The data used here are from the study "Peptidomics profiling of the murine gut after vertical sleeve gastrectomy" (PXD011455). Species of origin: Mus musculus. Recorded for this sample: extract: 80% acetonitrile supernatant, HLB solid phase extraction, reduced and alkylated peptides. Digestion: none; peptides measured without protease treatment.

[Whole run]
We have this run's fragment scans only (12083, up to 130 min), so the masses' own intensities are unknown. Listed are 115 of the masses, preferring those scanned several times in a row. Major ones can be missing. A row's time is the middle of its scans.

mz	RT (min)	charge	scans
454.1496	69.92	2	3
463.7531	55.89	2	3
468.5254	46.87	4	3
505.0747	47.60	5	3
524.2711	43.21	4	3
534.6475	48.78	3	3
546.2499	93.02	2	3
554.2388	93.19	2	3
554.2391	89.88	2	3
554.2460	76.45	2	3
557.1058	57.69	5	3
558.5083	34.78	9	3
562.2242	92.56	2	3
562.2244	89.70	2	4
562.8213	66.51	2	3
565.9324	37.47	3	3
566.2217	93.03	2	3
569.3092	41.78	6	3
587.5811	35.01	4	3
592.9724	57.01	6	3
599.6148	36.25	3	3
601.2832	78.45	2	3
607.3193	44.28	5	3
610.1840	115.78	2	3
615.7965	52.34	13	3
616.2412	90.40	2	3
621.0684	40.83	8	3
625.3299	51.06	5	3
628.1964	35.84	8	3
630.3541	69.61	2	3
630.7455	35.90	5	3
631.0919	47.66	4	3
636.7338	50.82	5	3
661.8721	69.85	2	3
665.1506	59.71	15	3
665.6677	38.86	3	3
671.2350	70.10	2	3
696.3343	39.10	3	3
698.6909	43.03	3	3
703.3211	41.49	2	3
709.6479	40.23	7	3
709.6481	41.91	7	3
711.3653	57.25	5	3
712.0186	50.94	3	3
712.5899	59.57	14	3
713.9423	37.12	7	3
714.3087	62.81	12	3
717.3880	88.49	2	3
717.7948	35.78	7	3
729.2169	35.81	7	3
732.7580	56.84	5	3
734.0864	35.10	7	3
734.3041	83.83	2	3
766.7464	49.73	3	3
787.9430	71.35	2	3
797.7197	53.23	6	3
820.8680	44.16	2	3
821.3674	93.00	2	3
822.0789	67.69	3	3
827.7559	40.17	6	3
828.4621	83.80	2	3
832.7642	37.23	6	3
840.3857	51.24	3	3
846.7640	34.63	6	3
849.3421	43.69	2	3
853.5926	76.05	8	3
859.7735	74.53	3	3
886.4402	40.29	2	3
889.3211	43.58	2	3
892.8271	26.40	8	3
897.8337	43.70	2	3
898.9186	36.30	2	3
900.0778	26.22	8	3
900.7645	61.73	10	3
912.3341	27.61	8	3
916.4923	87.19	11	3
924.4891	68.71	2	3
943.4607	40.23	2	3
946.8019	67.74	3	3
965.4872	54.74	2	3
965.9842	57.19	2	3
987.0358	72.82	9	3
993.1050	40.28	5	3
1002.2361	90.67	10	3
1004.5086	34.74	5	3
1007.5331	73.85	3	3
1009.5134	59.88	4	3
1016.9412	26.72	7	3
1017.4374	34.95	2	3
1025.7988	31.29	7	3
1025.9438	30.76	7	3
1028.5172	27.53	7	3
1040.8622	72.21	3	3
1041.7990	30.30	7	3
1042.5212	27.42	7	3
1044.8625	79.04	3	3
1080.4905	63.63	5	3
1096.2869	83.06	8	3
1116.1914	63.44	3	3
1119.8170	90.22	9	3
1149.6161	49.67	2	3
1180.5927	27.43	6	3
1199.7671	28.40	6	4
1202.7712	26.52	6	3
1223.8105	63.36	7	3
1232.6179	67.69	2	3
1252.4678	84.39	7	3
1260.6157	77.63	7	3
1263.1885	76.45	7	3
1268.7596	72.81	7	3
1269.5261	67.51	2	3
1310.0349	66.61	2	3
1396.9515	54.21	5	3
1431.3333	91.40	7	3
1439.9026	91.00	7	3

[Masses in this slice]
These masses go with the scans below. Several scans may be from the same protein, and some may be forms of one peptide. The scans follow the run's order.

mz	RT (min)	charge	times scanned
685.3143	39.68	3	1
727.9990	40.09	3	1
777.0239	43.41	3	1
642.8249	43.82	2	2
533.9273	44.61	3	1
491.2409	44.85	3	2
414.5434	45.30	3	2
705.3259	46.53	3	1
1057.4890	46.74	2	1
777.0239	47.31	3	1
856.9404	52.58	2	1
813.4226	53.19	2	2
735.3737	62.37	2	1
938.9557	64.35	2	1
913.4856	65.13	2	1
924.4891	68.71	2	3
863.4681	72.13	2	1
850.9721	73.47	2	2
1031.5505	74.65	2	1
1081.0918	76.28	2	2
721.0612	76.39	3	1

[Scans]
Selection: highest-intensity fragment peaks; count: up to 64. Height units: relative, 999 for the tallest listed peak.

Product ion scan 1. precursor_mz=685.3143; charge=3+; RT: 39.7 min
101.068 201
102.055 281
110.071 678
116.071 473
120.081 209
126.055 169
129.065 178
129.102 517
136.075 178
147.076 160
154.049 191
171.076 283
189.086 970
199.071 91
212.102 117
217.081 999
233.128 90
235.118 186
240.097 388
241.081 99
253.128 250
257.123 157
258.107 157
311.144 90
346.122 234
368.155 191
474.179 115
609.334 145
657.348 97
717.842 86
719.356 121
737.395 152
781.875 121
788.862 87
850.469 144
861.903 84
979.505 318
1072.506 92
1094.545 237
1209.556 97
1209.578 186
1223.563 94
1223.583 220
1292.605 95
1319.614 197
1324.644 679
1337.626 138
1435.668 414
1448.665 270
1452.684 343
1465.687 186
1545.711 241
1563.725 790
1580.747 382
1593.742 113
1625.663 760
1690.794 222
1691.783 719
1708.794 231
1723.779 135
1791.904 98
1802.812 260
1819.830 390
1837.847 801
Best candidate: SEEQQQTEDELQDKIHP
Certainty: firm, 99%
Assignments:
immonium E	102.055
immonium H	110.071
y1+	116.071
a2+	189.086
b2-H2O+	199.071
b2+	217.081
y2-H2O+	235.118
internal-EQ-H2O	240.097
y2+	253.128
internal-QQ	257.123
internal-EQ	258.107
b3+	346.122
b4+	474.179
y5+	609.334
y12-H2O++	717.842
y6+	737.395
y13-H2O++	781.875
y7+	850.469
y8+	979.505
y9+	1094.545
y10+	1223.583
y11+	1324.644
y12-NH3+	1435.668
y12+	1452.684
y13-NH3+	1563.725
y13+	1580.747
y14-H2O+	1690.794
y14-NH3+	1691.783
y14+	1708.794
y15-H2O+	1819.830
y15+	1837.847

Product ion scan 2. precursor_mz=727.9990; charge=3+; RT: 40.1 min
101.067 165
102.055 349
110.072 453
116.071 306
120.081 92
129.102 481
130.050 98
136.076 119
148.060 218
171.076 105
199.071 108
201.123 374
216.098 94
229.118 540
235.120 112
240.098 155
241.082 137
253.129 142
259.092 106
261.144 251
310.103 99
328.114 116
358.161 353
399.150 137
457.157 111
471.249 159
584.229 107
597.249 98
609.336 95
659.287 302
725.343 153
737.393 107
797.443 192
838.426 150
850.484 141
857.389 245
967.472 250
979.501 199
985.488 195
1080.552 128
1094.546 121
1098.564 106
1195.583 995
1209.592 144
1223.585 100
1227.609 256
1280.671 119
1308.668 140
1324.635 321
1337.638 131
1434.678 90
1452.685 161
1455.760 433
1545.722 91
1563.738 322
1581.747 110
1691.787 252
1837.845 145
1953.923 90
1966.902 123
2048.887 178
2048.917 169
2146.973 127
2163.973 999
Relative to scan 1, the neutral mass is about 128.05 Da heavier. Recurring here: that scan's y6+, y7+, y8+, y9+, y10+, y11+, y12+ and y15+.
Best candidate: QSEEQQQTEDELQDKIHP
Certainty: firm, 99%
Assignments:
immonium E	102.055
immonium H	110.072
y1+	116.071
b2-NH3+	199.071
b2+	216.098
y2-H2O+	235.120
y2+	253.129
b3-NH3+	328.114
internal-DEL	358.161
b4-NH3+	457.157
b5-H2O+	584.229
y5+	609.336
y6+	737.393
y7+	850.484
y8+	979.501
y9+	1094.546
y10+	1223.585
y11+	1324.635
y12-H2O+	1434.678
y12+	1452.685
y13-NH3+	1563.738
y14-NH3+	1691.787
y15+	1837.845
y16+	1966.902
b17-H2O+	2048.917

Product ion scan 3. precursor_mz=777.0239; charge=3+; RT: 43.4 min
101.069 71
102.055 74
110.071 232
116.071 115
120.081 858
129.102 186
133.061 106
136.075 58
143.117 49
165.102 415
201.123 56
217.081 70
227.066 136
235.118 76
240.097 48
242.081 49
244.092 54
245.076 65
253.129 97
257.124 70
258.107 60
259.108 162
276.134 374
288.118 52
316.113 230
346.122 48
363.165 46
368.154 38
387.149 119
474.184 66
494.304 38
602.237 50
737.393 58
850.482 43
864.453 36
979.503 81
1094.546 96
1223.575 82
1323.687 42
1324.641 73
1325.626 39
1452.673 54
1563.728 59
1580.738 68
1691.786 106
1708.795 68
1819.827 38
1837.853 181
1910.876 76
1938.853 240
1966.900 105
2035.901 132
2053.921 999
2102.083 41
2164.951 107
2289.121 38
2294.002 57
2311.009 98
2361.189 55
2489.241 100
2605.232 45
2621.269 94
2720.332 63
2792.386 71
Compared with scan 2, this peptide measures about 147.07 Da heavier. Recurring here: scan 2's y7+, y8+, y9+, y10+, y11+, y12+, y15+ and y16+. Shifted by that mass: scan 2's b2+ to 363.165 (b3+ here).
Best candidate: FQSEEQQQTEDELQDKIHP
Certainty: firm, 99%
Assignments:
immonium E	102.055
immonium H	110.071
y1+	116.071
immonium F	120.081
internal-SE	217.081
internal-ED-H2O	227.066
y2-H2O+	235.118
internal-EQ-H2O	240.097
internal-QD	244.092
internal-ED	245.076
y2+	253.129
internal-QQ	257.124
internal-EQ	258.107
b2-NH3+	259.108
b2+	276.134
internal-SEE	346.122
b3+	363.165
internal-EEQ	387.149
internal-QSEE	474.184
y4+	494.304
y6+	737.393
y7+	850.482
y8+	979.503
y9+	1094.546
y10+	1223.575
y11+	1324.641
y12+	1452.673
y13-NH3+	1563.728
y13+	1580.738
y14-NH3+	1691.786
y14+	1708.795
y15-H2O+	1819.827
y15+	1837.853
y16+	1966.900
y17-H2O+	2035.901
y17+	2053.921
y18-NH3+	2164.951

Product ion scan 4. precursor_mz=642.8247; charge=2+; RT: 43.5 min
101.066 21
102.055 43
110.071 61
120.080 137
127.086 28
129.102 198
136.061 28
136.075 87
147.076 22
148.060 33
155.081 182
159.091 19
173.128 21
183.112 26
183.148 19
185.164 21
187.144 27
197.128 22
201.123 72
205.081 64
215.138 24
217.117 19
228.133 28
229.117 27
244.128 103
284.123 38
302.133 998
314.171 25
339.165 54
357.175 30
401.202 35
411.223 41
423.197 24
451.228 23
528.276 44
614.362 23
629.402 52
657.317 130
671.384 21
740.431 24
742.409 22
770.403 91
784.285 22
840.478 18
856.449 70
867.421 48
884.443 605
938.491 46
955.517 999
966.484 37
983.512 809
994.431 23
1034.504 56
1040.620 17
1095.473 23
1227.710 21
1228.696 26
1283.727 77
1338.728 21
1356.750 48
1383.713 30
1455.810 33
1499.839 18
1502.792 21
Best candidate: RELEELNVPGE
Certainty: firm, 98%
Assignments:
immonium E	102.055
internal-PG-CO	127.086
y1+	148.060
internal-PG	155.081
internal-VP	197.128
y2+	205.081
internal-LN	228.133
y3-H2O+	284.123
y3+	302.133
internal-ELN-H2O	339.165
internal-ELN	357.175
y4+	401.202
b4+	528.276
b5+	657.317
a6+	742.409
b6+	770.403
a7+	856.449
b7-NH3+	867.421
b7+	884.443
a8+	955.517
b8-NH3+	966.484
b8+	983.512

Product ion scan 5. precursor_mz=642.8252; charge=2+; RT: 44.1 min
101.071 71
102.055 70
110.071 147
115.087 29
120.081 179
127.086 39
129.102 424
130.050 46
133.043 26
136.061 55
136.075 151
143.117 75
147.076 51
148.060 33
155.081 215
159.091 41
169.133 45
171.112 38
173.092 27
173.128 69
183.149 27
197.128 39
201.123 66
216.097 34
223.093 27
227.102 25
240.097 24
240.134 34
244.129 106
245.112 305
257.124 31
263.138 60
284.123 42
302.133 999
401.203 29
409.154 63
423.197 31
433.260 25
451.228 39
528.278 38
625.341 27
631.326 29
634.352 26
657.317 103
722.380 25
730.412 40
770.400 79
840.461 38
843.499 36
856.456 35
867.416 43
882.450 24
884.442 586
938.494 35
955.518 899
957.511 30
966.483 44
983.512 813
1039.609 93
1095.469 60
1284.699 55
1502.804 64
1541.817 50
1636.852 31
Same precursor as scan 4. Shared peaks include scan 4's b4+, b5+, b6+, b7+, b8+, y1+, y3+ and y4+.
Best candidate: RELEELNVPGE
Certainty: good, 95%
Assignments:
immonium E	102.055
y1-H2O+	130.050
y1+	148.060
y3-H2O+	284.123
y3+	302.133
y4+	401.203
b4+	528.278
b5+	657.317
b6+	770.400
b7-NH3+	867.416
b7+	884.442
a8+	955.518
b8-NH3+	966.483
b8+	983.512

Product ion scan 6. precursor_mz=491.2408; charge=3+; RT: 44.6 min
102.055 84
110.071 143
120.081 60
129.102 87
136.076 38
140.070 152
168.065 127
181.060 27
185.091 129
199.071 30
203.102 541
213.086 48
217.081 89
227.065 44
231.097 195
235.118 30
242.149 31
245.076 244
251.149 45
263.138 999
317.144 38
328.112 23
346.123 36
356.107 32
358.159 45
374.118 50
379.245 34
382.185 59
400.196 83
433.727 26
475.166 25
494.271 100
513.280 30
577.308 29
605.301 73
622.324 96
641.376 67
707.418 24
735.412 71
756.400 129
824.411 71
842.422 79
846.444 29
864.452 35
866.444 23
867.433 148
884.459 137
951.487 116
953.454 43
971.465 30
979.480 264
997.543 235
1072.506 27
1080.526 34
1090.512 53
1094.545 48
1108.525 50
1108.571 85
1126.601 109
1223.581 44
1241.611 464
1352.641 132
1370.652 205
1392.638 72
Best candidate: TEDELQDKIHPF
Certainty: firm, 99%
Assignments:
immonium E	102.055
immonium H	110.071
immonium F	120.081
a2+	203.102
b2-H2O+	213.086
internal-ED-CO	217.081
internal-ED-H2O	227.065
b2+	231.097
internal-HP	235.118
internal-LQ	242.149
internal-ED	245.076
internal-IH	251.149
y2+	263.138
b3-H2O+	328.112
b3+	346.123
internal-EDE-H2O	356.107
internal-DEL	358.159
internal-EDE	374.118
internal-KIH	379.245
y3-H2O+	382.185
y3+	400.196
y7-H2O++	433.727
b4+	475.166
internal-DKIH	494.271
y4+	513.280
y5+	641.376
y6+	756.400
y7-H2O+	866.444
y7-NH3+	867.433
y7+	884.459
y8+	997.543
b9+	1072.506
y9-H2O+	1108.571
y10+	1241.611
y11-H2O+	1352.641
y11+	1370.652

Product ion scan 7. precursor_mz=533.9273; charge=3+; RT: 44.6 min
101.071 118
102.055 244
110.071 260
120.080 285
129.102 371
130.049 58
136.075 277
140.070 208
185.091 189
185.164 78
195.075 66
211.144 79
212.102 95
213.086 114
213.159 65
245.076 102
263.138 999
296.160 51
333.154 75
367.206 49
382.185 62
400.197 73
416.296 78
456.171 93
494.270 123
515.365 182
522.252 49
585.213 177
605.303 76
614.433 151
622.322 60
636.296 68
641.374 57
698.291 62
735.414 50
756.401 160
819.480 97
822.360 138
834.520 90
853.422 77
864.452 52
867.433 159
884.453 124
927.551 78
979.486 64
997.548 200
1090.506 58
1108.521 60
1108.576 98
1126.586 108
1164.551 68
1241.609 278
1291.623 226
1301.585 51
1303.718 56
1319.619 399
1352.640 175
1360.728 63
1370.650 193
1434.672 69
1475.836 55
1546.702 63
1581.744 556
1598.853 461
Relative to scan 6, the neutral mass is about 128.06 Da heavier. The peaks in common include scan 6's y2+, y3+, y5+, y6+, y7+, y8+, y10+ and y11+.
Best candidate: QTEDELQDKIHPF
Certainty: firm, 99%
Assignments:
a1+	101.071
immonium E	102.055
immonium H	110.071
immonium F	120.080
b2-H2O+	212.102
b2-NH3+	213.086
internal-ED	245.076
y2+	263.138
y3-H2O+	382.185
y3+	400.197
b4-H2O+	456.171
internal-DKIH	494.270
b5-H2O+	585.213
y5+	641.374
b6-H2O+	698.291
y6+	756.401
y7-NH3+	867.433
y7+	884.453
y8+	997.548
y9-H2O+	1108.576
y9+	1126.586
y10+	1241.609
b11-H2O+	1319.619
y11-H2O+	1352.640
y11+	1370.650
b12+	1434.672

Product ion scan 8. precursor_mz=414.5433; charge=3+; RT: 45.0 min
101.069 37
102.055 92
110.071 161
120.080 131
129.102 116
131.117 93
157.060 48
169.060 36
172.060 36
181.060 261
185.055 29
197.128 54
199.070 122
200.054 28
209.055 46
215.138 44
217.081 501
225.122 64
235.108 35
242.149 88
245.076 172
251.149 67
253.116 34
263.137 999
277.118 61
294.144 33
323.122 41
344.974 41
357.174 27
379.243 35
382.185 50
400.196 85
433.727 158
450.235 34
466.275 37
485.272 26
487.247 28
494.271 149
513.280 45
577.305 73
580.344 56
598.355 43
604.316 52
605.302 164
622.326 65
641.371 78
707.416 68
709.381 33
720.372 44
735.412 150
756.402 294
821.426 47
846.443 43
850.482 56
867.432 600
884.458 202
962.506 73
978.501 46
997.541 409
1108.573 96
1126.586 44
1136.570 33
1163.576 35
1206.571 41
Against scan 6, the neutral mass is about 230.09 Da lighter. The peaks in common include scan 6's y2+, y3+, y4+, y5+, y6+, y7+ and y8+. Moved by the same mass: that scan's b4+ to 245.076 (b2+ here).
Best candidate: DELQDKIHPF
Certainty: firm, 99%
Assignments:
immonium Q	101.069
immonium E	102.055
immonium H	110.071
immonium F	120.080
a2+	217.081
internal-LQ	242.149
b2+	245.076
internal-IH	251.149
y2+	263.137
internal-LQD	357.174
internal-KIH	379.243
y3-H2O+	382.185
y3+	400.196
y7-H2O++	433.727
internal-LQDK	485.272
internal-DKIH	494.271
y4+	513.280
y5+	641.371
y6+	756.402
y7-NH3+	867.432
y7+	884.458
y8+	997.541
y9-H2O+	1108.573
y9+	1126.586

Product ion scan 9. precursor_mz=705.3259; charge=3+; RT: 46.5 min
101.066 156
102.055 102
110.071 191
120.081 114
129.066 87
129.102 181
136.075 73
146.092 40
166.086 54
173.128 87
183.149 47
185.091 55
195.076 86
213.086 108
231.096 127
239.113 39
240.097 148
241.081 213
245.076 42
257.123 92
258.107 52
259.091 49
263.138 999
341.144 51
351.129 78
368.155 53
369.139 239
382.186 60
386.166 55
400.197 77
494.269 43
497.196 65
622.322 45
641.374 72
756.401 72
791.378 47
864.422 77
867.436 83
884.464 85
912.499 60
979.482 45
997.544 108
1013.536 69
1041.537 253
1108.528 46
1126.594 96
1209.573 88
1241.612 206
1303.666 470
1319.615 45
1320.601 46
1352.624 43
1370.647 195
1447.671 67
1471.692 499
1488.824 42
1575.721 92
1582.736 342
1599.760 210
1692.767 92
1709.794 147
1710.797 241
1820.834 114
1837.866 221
Relative to scan 7, the neutral mass is about 514.20 Da heavier. The peaks in common include scan 7's y3+, y5+, y6+, y7+, y8+, y9+, y10+ and y11+.
Best candidate: EEQQQTEDELQDKIHPF
Certainty: firm, 99%
Assignments:
a1+	102.055
immonium H	110.071
immonium F	120.081
y1+	166.086
a2+	231.096
internal-EQ-H2O	240.097
b2-H2O+	241.081
internal-ED	245.076
internal-QQ	257.123
internal-EQ	258.107
b2+	259.091
y2+	263.138
internal-EQQ-H2O	368.155
b3-H2O+	369.139
y3-H2O+	382.186
internal-EQQ	386.166
y3+	400.197
internal-DKIH	494.269
b4-H2O+	497.196
y5+	641.374
y6+	756.401
y13-H2O++	791.378
y7-NH3+	867.436
y7+	884.464
y8+	997.544
y9+	1126.594
y10+	1241.612
y11+	1370.647
y12+	1471.692
y13-NH3+	1582.736
y13+	1599.760
y14-H2O+	1709.794
y14-NH3+	1710.797
y15-H2O+	1837.866

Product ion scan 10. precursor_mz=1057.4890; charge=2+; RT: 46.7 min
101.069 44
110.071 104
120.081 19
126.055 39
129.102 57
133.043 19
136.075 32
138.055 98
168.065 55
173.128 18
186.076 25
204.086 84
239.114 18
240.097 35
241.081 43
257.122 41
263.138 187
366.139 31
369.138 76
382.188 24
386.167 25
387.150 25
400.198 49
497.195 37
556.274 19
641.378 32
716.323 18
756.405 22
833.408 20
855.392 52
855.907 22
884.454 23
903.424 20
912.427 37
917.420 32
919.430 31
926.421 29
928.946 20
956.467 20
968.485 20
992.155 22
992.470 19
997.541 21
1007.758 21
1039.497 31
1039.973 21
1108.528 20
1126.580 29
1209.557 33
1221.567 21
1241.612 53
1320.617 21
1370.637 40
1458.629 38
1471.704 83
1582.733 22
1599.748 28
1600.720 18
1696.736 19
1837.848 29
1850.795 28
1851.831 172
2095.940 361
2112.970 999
Same neutral mass as scan 9, in a different charge state and at about the same time. The peaks in common include that scan's y6+, y7+, y8+, y9+, y10+, y11+, y12+ and y13+.
Best candidate: EEQQQTEDELQDKIHPF
Certainty: firm, 99%
Assignments:
immonium Q	101.069
immonium H	110.071
immonium F	120.081
b2-H2O+	241.081
y2+	263.138
b3-H2O+	369.138
y3-H2O+	382.188
internal-EQQ	386.167
b3+	387.150
y3+	400.198
b4-H2O+	497.195
y5+	641.378
y6+	756.405
y14-NH3++	855.907
y7+	884.454
b15-H2O++	917.420
y15-H2O++	919.430
b15++	926.421
y8+	997.541
y9+	1126.580
y10+	1241.612
y11+	1370.637
y12+	1471.704
y13-NH3+	1582.733
y13+	1599.748
b14-H2O+	1696.736
y15-H2O+	1837.848
b15+	1851.831

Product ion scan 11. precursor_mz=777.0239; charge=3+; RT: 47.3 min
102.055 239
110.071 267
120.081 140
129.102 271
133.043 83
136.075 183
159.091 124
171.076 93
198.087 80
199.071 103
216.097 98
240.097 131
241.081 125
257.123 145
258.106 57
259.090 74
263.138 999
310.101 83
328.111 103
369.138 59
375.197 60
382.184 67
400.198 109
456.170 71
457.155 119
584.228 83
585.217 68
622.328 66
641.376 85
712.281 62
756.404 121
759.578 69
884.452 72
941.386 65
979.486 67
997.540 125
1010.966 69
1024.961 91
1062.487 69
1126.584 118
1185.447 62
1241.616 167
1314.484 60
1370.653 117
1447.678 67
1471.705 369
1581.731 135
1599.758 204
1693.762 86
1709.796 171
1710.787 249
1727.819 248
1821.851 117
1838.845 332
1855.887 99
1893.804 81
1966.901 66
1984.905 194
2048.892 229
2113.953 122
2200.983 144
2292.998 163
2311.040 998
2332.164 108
Against scan 2, this peptide measures about 147.07 Da heavier. Recurring here: scan 2's b2+. Shifted by that mass: that scan's y1+ to 263.138 (y2+ here), y2+ to 400.198 (y3+ here), y5+ to 756.404 (y6+ here), y6+ to 884.452 (y7+ here), y7+ to 997.540 (y8+ here).
Best candidate: QSEEQQQTEDELQDKIHPF
Certainty: firm, 99%
Assignments:
immonium E	102.055
immonium H	110.071
immonium F	120.081
b2-H2O+	198.087
b2-NH3+	199.071
b2+	216.097
internal-EQ-H2O	240.097
internal-EE-H2O	241.081
internal-QQ	257.123
internal-EQ	258.106
internal-EE	259.090
y2+	263.138
b3-NH3+	328.111
y3-H2O+	382.184
y3+	400.198
b4-H2O+	456.170
b4-NH3+	457.155
b5-H2O+	584.228
b5-NH3+	585.217
y5+	641.376
b6-H2O+	712.281
y6+	756.404
y7+	884.452
b8-H2O+	941.386
y8+	997.540
b17-H2O++	1024.961
y9+	1126.584
b10-H2O+	1185.447
y10+	1241.616
b11-H2O+	1314.484
y11+	1370.653
y12+	1471.705
y13-H2O+	1581.731
y13+	1599.758
y14-H2O+	1709.796
y14-NH3+	1710.787
y14+	1727.819
y15-NH3+	1838.845
y15+	1855.887
y16-H2O+	1966.901
y16+	1984.905
b17-H2O+	2048.892
y17+	2113.953
y18+	2200.983

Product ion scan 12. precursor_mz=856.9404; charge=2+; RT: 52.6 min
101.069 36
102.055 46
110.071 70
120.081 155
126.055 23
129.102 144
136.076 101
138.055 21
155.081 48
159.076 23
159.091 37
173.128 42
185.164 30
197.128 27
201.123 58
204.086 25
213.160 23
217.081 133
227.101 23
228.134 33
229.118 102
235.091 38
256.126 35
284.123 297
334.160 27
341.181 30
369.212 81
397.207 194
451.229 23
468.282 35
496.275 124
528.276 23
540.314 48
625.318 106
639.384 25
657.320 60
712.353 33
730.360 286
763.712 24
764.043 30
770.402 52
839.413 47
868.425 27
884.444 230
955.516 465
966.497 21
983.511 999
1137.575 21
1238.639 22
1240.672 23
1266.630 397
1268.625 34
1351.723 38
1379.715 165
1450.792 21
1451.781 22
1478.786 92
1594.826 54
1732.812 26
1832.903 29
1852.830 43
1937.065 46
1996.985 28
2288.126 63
Against scan 5, the neutral mass is about 428.23 Da heavier. Recurring here: scan 5's b4+, b5+, b6+, b7+ and b8+. Shifted by that mass: that scan's y3+ to 730.360 (y7+ here).
Best candidate: RELEELNVPGEIVES
Certainty: firm, 99%
Assignments:
immonium E	102.055
internal-PG	155.081
internal-IV-CO	185.164
internal-VP	197.128
internal-VE-CO	201.123
internal-IV	213.160
y2-H2O+	217.081
internal-LN	228.134
internal-VE	229.118
y2+	235.091
internal-PGE	284.123
y3+	334.160
internal-PGEI	397.207
internal-PGEIV	496.275
b4+	528.276
internal-PGEIVE	625.318
b5+	657.320
y7-H2O+	712.353
y7+	730.360
b6+	770.402
b7+	884.444
a8+	955.516
b8+	983.511
a11+	1238.639
b11+	1266.630
a12+	1351.723
b12+	1379.715
a13+	1450.792
b13+	1478.786

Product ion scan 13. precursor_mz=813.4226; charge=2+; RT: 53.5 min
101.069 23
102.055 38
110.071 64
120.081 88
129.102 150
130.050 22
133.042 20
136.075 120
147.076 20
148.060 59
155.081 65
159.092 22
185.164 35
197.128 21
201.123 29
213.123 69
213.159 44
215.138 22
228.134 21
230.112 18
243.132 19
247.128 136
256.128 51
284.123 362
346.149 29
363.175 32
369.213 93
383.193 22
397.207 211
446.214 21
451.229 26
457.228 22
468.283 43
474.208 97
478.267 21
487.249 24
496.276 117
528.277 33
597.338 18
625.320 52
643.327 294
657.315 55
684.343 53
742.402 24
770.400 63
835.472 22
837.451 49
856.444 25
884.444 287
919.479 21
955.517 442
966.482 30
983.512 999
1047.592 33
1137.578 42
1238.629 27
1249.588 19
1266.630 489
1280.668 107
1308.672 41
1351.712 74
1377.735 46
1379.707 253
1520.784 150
Relative to scan 12, the neutral mass is about 87.04 Da lighter. Shared peaks include that scan's b4+, b5+, b6+, b7+, b8+, b11+ and b12+. Shifted by that mass: scan 12's y2+ to 148.060 (y1+ here), y3+ to 247.128 (y2+ here), y7+ to 643.327 (y6+ here).
Best candidate: RELEELNVPGEIVE
Certainty: firm, 99%
Assignments:
immonium E	102.055
y1-H2O+	130.050
y1+	148.060
internal-PG	155.081
internal-IV-CO	185.164
internal-VP	197.128
internal-IV	213.159
internal-EL-CO	215.138
internal-LN	228.134
internal-EL	243.132
y2+	247.128
internal-PGE	284.123
internal-VPGE	383.193
internal-PGEI	397.207
internal-PGEIV	496.276
b4+	528.277
y6-H2O+	625.320
y6+	643.327
b5+	657.315
y7+	742.402
b6+	770.400
y8+	856.444
b7+	884.444
a8+	955.517
b8-NH3+	966.482
b8+	983.512
b10+	1137.578
a11+	1238.629
b11-NH3+	1249.588
b11+	1266.630
a12+	1351.712
b12+	1379.707

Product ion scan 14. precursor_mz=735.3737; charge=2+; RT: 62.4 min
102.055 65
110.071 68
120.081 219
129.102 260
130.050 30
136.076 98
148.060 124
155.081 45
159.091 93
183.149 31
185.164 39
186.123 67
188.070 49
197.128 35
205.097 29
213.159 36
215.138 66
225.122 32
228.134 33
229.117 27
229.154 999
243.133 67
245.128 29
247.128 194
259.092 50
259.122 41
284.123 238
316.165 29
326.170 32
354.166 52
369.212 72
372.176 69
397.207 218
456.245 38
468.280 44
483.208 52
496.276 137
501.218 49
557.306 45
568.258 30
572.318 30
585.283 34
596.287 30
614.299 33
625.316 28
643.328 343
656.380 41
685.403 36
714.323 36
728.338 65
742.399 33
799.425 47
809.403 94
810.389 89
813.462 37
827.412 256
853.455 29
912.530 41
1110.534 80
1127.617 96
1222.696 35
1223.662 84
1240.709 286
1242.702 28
Against scan 13, this peptide measures about 156.10 Da lighter. Recurring here: that scan's y1+, y2+, y6+ and y7+. Shifted by that mass: that scan's b4+ to 372.176 (b3+ here), b5+ to 501.218 (b4+ here), b6+ to 614.299 (b5+ here), b7+ to 728.338 (b6+ here), b8+ to 827.412 (b7+ here).
Best candidate: ELEELNVPGEIVE
Certainty: firm, 99%
Assignments:
a1+	102.055
y1-H2O+	130.050
y1+	148.060
a2+	215.138
b2-H2O+	225.122
y2-H2O+	229.117
b2+	243.133
y2+	247.128
internal-PGE	284.123
b3-H2O+	354.166
b3+	372.176
internal-PGEI	397.207
internal-ELNV	456.245
b4-H2O+	483.208
internal-PGEIV	496.276
b4+	501.218
b5-H2O+	596.287
b5+	614.299
y6-H2O+	625.316
y6+	643.328
b6+	728.338
y7+	742.399
b7-H2O+	809.403
b7-NH3+	810.389
b7+	827.412
b10+	1110.534

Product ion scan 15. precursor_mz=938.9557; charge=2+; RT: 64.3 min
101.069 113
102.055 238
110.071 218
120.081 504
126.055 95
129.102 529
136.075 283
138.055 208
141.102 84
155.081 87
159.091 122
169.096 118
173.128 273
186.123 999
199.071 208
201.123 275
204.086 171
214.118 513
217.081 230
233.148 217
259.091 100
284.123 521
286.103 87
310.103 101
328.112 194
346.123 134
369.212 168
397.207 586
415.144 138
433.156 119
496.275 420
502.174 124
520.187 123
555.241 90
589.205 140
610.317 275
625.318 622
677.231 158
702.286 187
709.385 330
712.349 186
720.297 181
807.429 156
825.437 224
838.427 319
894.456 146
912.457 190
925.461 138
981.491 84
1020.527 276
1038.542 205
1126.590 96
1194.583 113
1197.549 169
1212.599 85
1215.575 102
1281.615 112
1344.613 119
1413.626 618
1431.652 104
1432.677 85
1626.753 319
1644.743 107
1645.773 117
Best candidate: NVPGEIVESLSSSEESIT
Certainty: good, 90%
Assignments:
y1-H2O+	102.055
a2+	186.123
b2+	214.118
y2+	233.148
internal-PGE	284.123
internal-SEE-H2O	328.112
internal-SEE	346.123
internal-PGEI	397.207
internal-SSEE	433.156
internal-PGEIV	496.275
b6+	610.317
internal-PGEIVE	625.318
b7+	709.385
b8+	838.427
b9+	925.461
b10-H2O+	1020.527
b10+	1038.542
b12+	1212.599
b13-H2O+	1281.615
b16-H2O+	1626.753
b16+	1644.743
y16-H2O+	1645.773

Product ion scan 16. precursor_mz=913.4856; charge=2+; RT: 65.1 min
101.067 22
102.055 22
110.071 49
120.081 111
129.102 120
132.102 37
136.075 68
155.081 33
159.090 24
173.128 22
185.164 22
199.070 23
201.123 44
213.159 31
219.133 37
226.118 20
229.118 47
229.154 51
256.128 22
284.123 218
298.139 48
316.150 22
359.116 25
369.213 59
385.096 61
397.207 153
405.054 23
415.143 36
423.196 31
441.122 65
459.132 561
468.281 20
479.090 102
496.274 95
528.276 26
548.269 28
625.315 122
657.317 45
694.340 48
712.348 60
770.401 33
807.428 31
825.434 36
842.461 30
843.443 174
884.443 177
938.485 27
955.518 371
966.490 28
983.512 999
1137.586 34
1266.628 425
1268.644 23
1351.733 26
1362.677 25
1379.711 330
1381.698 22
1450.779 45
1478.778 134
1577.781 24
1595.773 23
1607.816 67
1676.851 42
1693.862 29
Compared with scan 12, this peptide measures about 113.09 Da heavier. The peaks in common include that scan's b4+, b5+, b6+, b7+, b8+, b11+, b12+ and b13+. Shifted by that mass: that scan's y7+ to 843.443 (y8+ here).
Best candidate: RELEELNVPGEIVESL
Certainty: firm, 99%
Assignments:
immonium E	102.055
y1+	132.102
internal-PG	155.081
internal-IV-CO	185.164
y2-H2O+	201.123
internal-IV	213.159
y2+	219.133
internal-VE	229.118
internal-PGE	284.123
internal-VES-H2O	298.139
internal-VES	316.150
internal-PGEI	397.207
internal-PGEIV	496.274
b4+	528.276
internal-PGEIVE	625.315
b5+	657.317
b6+	770.401
y8-H2O+	825.434
y8+	843.443
b7+	884.443
a8+	955.518
b8-NH3+	966.490
b8+	983.512
b10+	1137.586
b11+	1266.628
b12-NH3+	1362.677
b12+	1379.711
a13+	1450.779
b13+	1478.778
b14+	1607.816
b15-H2O+	1676.851

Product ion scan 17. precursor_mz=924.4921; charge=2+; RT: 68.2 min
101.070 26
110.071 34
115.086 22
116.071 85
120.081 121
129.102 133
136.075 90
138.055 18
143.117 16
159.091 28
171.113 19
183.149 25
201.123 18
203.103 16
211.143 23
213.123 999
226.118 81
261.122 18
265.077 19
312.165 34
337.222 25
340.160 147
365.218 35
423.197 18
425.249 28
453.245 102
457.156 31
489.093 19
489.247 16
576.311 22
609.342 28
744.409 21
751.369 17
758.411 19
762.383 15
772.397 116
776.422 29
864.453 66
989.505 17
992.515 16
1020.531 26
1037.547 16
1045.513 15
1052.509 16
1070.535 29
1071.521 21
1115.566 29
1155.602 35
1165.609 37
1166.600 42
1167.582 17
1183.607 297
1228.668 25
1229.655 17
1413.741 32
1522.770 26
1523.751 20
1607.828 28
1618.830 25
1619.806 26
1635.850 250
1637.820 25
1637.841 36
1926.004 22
Best candidate: YPFPGPIPNSLPQNIPP
Certainty: good, 90%
Assignments:
immonium Q	101.070
y1+	116.071
immonium F	120.081
immonium Y	136.075
internal-PI-CO	183.149
internal-SL	201.123
internal-PI	211.143
y2+	213.123
internal-PQ	226.118
b2+	261.122
internal-PQN	340.160
internal-PGPI	365.218
internal-LPQN	453.245
internal-PGPIPN	576.311
internal-PFPGPI	609.342
a7+	744.409
b7+	772.397
b10-H2O+	1052.509
b10+	1070.535
b11-H2O+	1165.609
b11-NH3+	1166.600
b11+	1183.607
b14+	1522.770
b15-NH3+	1618.830
b15+	1635.850

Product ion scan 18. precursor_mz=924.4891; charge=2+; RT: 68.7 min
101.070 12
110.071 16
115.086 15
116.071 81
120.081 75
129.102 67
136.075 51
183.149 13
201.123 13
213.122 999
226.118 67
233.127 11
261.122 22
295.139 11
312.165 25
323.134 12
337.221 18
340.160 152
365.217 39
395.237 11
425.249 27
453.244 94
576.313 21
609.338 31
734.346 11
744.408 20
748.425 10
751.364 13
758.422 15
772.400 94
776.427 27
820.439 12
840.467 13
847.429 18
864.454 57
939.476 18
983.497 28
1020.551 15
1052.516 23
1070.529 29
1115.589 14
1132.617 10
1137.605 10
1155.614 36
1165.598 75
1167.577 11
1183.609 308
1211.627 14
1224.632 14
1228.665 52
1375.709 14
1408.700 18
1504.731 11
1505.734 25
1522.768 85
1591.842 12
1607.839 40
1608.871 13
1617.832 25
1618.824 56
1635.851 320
Same precursor as scan 17. The peaks in common include scan 17's b2+, b7+, b10+, b11+, b14+, b15+, y1+ and y2+.
Best candidate: YPFPGPIPNSLPQNIPP
Certainty: firm, 99%
Assignments:
immonium Q	101.070
y1+	116.071
immonium F	120.081
immonium Y	136.075
internal-SL	201.123
y2+	213.122
internal-PQ	226.118
a2+	233.127
b2+	261.122
internal-PQN	340.160
internal-PGPI	365.217
internal-LPQN	453.244
internal-PGPIPN	576.313
internal-PFPGPI	609.338
a7+	744.408
b7+	772.400
b9+	983.497
b10-H2O+	1052.516
b10+	1070.529
a11+	1155.614
b11-H2O+	1165.598
b11+	1183.609
b14-NH3+	1505.734
b14+	1522.768
b15-H2O+	1617.832
b15-NH3+	1618.824
b15+	1635.851

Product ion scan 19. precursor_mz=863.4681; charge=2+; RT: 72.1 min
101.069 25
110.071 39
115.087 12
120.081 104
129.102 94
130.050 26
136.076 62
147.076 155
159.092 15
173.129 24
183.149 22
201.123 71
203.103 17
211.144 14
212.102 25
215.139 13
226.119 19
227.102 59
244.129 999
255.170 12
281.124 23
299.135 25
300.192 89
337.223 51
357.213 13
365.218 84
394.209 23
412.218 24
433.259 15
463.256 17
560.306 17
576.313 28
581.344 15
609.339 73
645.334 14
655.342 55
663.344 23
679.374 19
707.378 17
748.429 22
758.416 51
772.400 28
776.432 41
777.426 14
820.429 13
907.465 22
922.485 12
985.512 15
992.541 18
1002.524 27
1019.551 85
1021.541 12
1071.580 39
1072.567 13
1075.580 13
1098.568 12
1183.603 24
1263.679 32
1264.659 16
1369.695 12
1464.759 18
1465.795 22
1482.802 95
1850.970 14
Best candidate: SLVYPFPGPIPNSLPQ
Certainty: firm, 99%
Assignments:
immonium Q	101.069
immonium F	120.081
y1-NH3+	130.050
immonium Y	136.076
y1+	147.076
a2+	173.129
internal-PI-CO	183.149
b2+	201.123
internal-PI	211.144
internal-PN	212.102
y2-H2O+	226.119
y2-NH3+	227.102
y2+	244.129
internal-PNS-H2O	281.124
internal-PNS	299.135
b3+	300.192
y3+	357.213
internal-PGPI	365.218
internal-IPNS	412.218
b4+	463.256
b5+	560.306
internal-PGPIPN	576.313
internal-PFPGPI	609.339
y6+	655.342
b6+	707.378
y10-NH3+	1002.524
y10+	1019.551
b10+	1071.580
y12+	1263.679
b12-H2O+	1264.659
b14+	1482.802

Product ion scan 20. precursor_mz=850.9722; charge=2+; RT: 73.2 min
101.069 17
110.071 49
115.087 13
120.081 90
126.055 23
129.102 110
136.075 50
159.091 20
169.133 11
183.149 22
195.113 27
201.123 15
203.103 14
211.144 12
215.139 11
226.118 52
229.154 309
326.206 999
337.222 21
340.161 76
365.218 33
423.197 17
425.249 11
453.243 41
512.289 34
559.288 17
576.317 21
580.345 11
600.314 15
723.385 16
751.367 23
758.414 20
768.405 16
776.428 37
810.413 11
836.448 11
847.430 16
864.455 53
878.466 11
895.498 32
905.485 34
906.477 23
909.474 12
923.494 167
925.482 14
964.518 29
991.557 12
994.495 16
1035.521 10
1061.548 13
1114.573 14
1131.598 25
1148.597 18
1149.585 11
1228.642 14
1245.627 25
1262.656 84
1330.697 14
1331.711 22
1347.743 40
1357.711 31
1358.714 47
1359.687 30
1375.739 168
Best candidate: FPGPIPNSLPQNIPPL
Certainty: firm, 99%
Assignments:
immonium Q	101.069
immonium F	120.081
internal-PP	195.113
internal-SL	201.123
y2-H2O+	211.144
internal-PQ	226.118
y2+	229.154
y3+	326.206
internal-PQN	340.161
internal-PGPI	365.218
internal-LPQN	453.243
b5+	512.289
internal-PGPIPN	576.317
b7+	723.385
b8+	810.413
a9+	895.498
b9-H2O+	905.485
b9-NH3+	906.477
b9+	923.494
b11-NH3+	1131.598
b11+	1148.597
b12-NH3+	1245.627
b12+	1262.656
a13+	1347.743
b13-H2O+	1357.711
b13-NH3+	1358.714
b13+	1375.739

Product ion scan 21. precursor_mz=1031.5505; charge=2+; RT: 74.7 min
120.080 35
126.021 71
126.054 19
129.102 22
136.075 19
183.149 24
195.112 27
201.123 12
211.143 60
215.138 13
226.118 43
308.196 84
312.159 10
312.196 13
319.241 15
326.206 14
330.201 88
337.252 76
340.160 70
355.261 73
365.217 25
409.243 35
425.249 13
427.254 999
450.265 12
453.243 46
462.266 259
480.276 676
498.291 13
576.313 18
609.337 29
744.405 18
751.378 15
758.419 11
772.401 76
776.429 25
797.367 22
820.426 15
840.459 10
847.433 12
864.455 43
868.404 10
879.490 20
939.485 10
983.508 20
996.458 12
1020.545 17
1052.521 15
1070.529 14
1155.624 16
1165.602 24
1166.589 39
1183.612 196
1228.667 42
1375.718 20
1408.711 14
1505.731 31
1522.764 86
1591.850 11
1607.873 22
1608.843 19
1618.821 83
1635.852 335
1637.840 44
Against scan 17, the neutral mass is about 214.12 Da heavier. Shared peaks include that scan's b7+, b10+, b11+, b14+ and b15+.
Best candidate: YPFPGPIPNSLPQNIPPLT
Certainty: good, 90%
Assignments:
immonium F	120.080
immonium Y	136.075
internal-PI-CO	183.149
internal-PP	195.112
internal-SL	201.123
internal-PI	211.143
y2-H2O+	215.138
internal-PQ	226.118
internal-PIP	308.196
y3+	330.201
internal-PQN	340.160
internal-PGPI	365.217
y4-H2O+	409.243
y4+	427.254
internal-LPQN	453.243
internal-PGPIPN	576.313
internal-PFPGPI	609.337
a7+	744.405
b7+	772.401
y8+	879.490
b10-H2O+	1052.521
b10+	1070.529
b11-H2O+	1165.602
b11-NH3+	1166.589
b11+	1183.612
b13+	1408.711
b14-NH3+	1505.731
b14+	1522.764
b15-NH3+	1618.821
b15+	1635.852

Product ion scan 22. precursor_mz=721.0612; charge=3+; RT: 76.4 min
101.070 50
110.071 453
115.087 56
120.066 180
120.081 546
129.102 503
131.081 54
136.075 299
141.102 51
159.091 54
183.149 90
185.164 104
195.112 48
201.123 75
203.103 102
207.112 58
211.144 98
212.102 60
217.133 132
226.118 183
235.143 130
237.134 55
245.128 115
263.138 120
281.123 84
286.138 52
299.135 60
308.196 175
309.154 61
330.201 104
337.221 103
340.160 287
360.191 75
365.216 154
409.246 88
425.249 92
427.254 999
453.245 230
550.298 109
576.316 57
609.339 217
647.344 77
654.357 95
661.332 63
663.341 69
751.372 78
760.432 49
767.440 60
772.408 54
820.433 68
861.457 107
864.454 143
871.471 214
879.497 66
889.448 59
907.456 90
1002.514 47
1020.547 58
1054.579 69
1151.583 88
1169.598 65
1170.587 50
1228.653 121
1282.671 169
Compared with scan 21, this peptide measures about 99.08 Da heavier. The peaks in common include scan 21's y3+, y4+ and y8+. Moved by the same mass: that scan's b7+ to 871.471 (b8+ here), b10+ to 1169.598 (b11+ here), b11+ to 1282.671 (b12+ here).
Best candidate: VYPFPGPIPNSLPQNIPPLT
Certainty: good, 90%
Assignments:
immonium Q	101.070
y1+	120.066
immonium F	120.081
immonium Y	136.075
a2+	235.143
b2-H2O+	245.128
b2+	263.138
internal-PNS-H2O	281.123
internal-PNS	299.135
internal-PIP	308.196
y3+	330.201
internal-PQN	340.160
b3+	360.191
internal-PGPI	365.216
y4-H2O+	409.246
y4+	427.254
internal-LPQN	453.245
internal-PQNIP	550.298
internal-PGPIPN	576.316
internal-PFPGPI	609.339
b6+	661.332
b8+	871.471
y8+	879.497
b11-H2O+	1151.583
b11+	1169.598
b12+	1282.671

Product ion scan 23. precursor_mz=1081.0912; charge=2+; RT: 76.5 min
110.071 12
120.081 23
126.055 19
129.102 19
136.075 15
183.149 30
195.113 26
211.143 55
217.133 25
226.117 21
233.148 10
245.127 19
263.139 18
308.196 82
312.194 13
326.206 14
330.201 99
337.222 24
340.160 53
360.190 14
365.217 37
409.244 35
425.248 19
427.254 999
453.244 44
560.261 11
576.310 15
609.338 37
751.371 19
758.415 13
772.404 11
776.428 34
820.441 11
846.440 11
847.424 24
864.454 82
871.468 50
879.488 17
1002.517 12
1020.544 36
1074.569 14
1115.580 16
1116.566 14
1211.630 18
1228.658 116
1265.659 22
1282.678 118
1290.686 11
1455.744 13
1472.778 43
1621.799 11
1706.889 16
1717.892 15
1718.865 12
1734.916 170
The same neutral mass as scan 22, in a different charge state and at about the same time. Recurring here: scan 22's b2+, b3+, b8+, b12+, y3+, y4+ and y8+.
Best candidate: VYPFPGPIPNSLPQNIPPLT
Certainty: good, 90%
Assignments:
immonium F	120.081
immonium Y	136.075
internal-PI-CO	183.149
internal-PP	195.113
internal-PI	211.143
internal-PQ	226.117
y2+	233.148
b2-H2O+	245.127
b2+	263.139
internal-PIP	308.196
y3-H2O+	312.194
y3+	330.201
internal-PQN	340.160
b3+	360.190
internal-PGPI	365.217
y4-H2O+	409.244
y4+	427.254
internal-LPQN	453.244
internal-PGPIPN	576.310
internal-PFPGPI	609.338
b8+	871.468
y8+	879.488
b12-NH3+	1265.659
b12+	1282.678
b16-NH3+	1717.892
b16+	1734.916

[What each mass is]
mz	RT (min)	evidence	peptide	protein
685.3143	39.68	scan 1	SEEQQQTEDELQDKIHP	CSN2 of Bos taurus, a contaminant
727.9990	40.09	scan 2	QSEEQQQTEDELQDKIHP	CSN2 of Bos taurus, a contaminant
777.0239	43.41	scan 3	FQSEEQQQTEDELQDKIHP	CSN2 of Bos taurus, a contaminant
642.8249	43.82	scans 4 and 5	RELEELNVPGE	CSN2 of Bos taurus, a contaminant
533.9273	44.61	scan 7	QTEDELQDKIHPF	CSN2 of Bos taurus, a contaminant
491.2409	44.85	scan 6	TEDELQDKIHPF	CSN2 of Bos taurus, a contaminant
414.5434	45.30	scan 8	DELQDKIHPF	CSN2 of Bos taurus, a contaminant
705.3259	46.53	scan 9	EEQQQTEDELQDKIHPF	CSN2 of Bos taurus, a contaminant
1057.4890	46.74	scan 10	EEQQQTEDELQDKIHPF	CSN2 of Bos taurus, a contaminant
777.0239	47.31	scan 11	QSEEQQQTEDELQDKIHPF	CSN2 of Bos taurus, a contaminant
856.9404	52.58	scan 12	RELEELNVPGEIVES	CSN2 of Bos taurus, a contaminant
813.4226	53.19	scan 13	RELEELNVPGEIVE	CSN2 of Bos taurus, a contaminant
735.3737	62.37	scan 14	ELEELNVPGEIVE	CSN2 of Bos taurus, a contaminant
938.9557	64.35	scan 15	NVPGEIVESLSSSEESIT	CSN2 of Bos taurus, a contaminant
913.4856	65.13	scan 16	RELEELNVPGEIVESL	CSN2 of Bos taurus, a contaminant
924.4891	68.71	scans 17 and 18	YPFPGPIPNSLPQNIPP	CSN2 of Bos taurus, a contaminant
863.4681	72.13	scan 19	SLVYPFPGPIPNSLPQ	CSN2 of Bos taurus, a contaminant
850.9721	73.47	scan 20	FPGPIPNSLPQNIPPL	CSN2 of Bos taurus, a contaminant
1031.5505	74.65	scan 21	YPFPGPIPNSLPQNIPPLT	CSN2 of Bos taurus, a contaminant
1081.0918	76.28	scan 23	VYPFPGPIPNSLPQNIPPLT	CSN2 of Bos taurus, a contaminant
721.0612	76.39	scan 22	VYPFPGPIPNSLPQNIPPLT	CSN2 of Bos taurus, a contaminant

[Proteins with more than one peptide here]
- Scans 1, 2, 3, 4, 5, 6, 7, 8, 9, 10, 11, 12, 13, 14, 15, 16, 17, 18, 19, 20, 21, 22 and 23: 19 peptides of Beta-casein (CSN2, P02666, Bos taurus), a common contaminant. These scans cover residues 16-39, 48-67 and 72-93 of its 224 residues.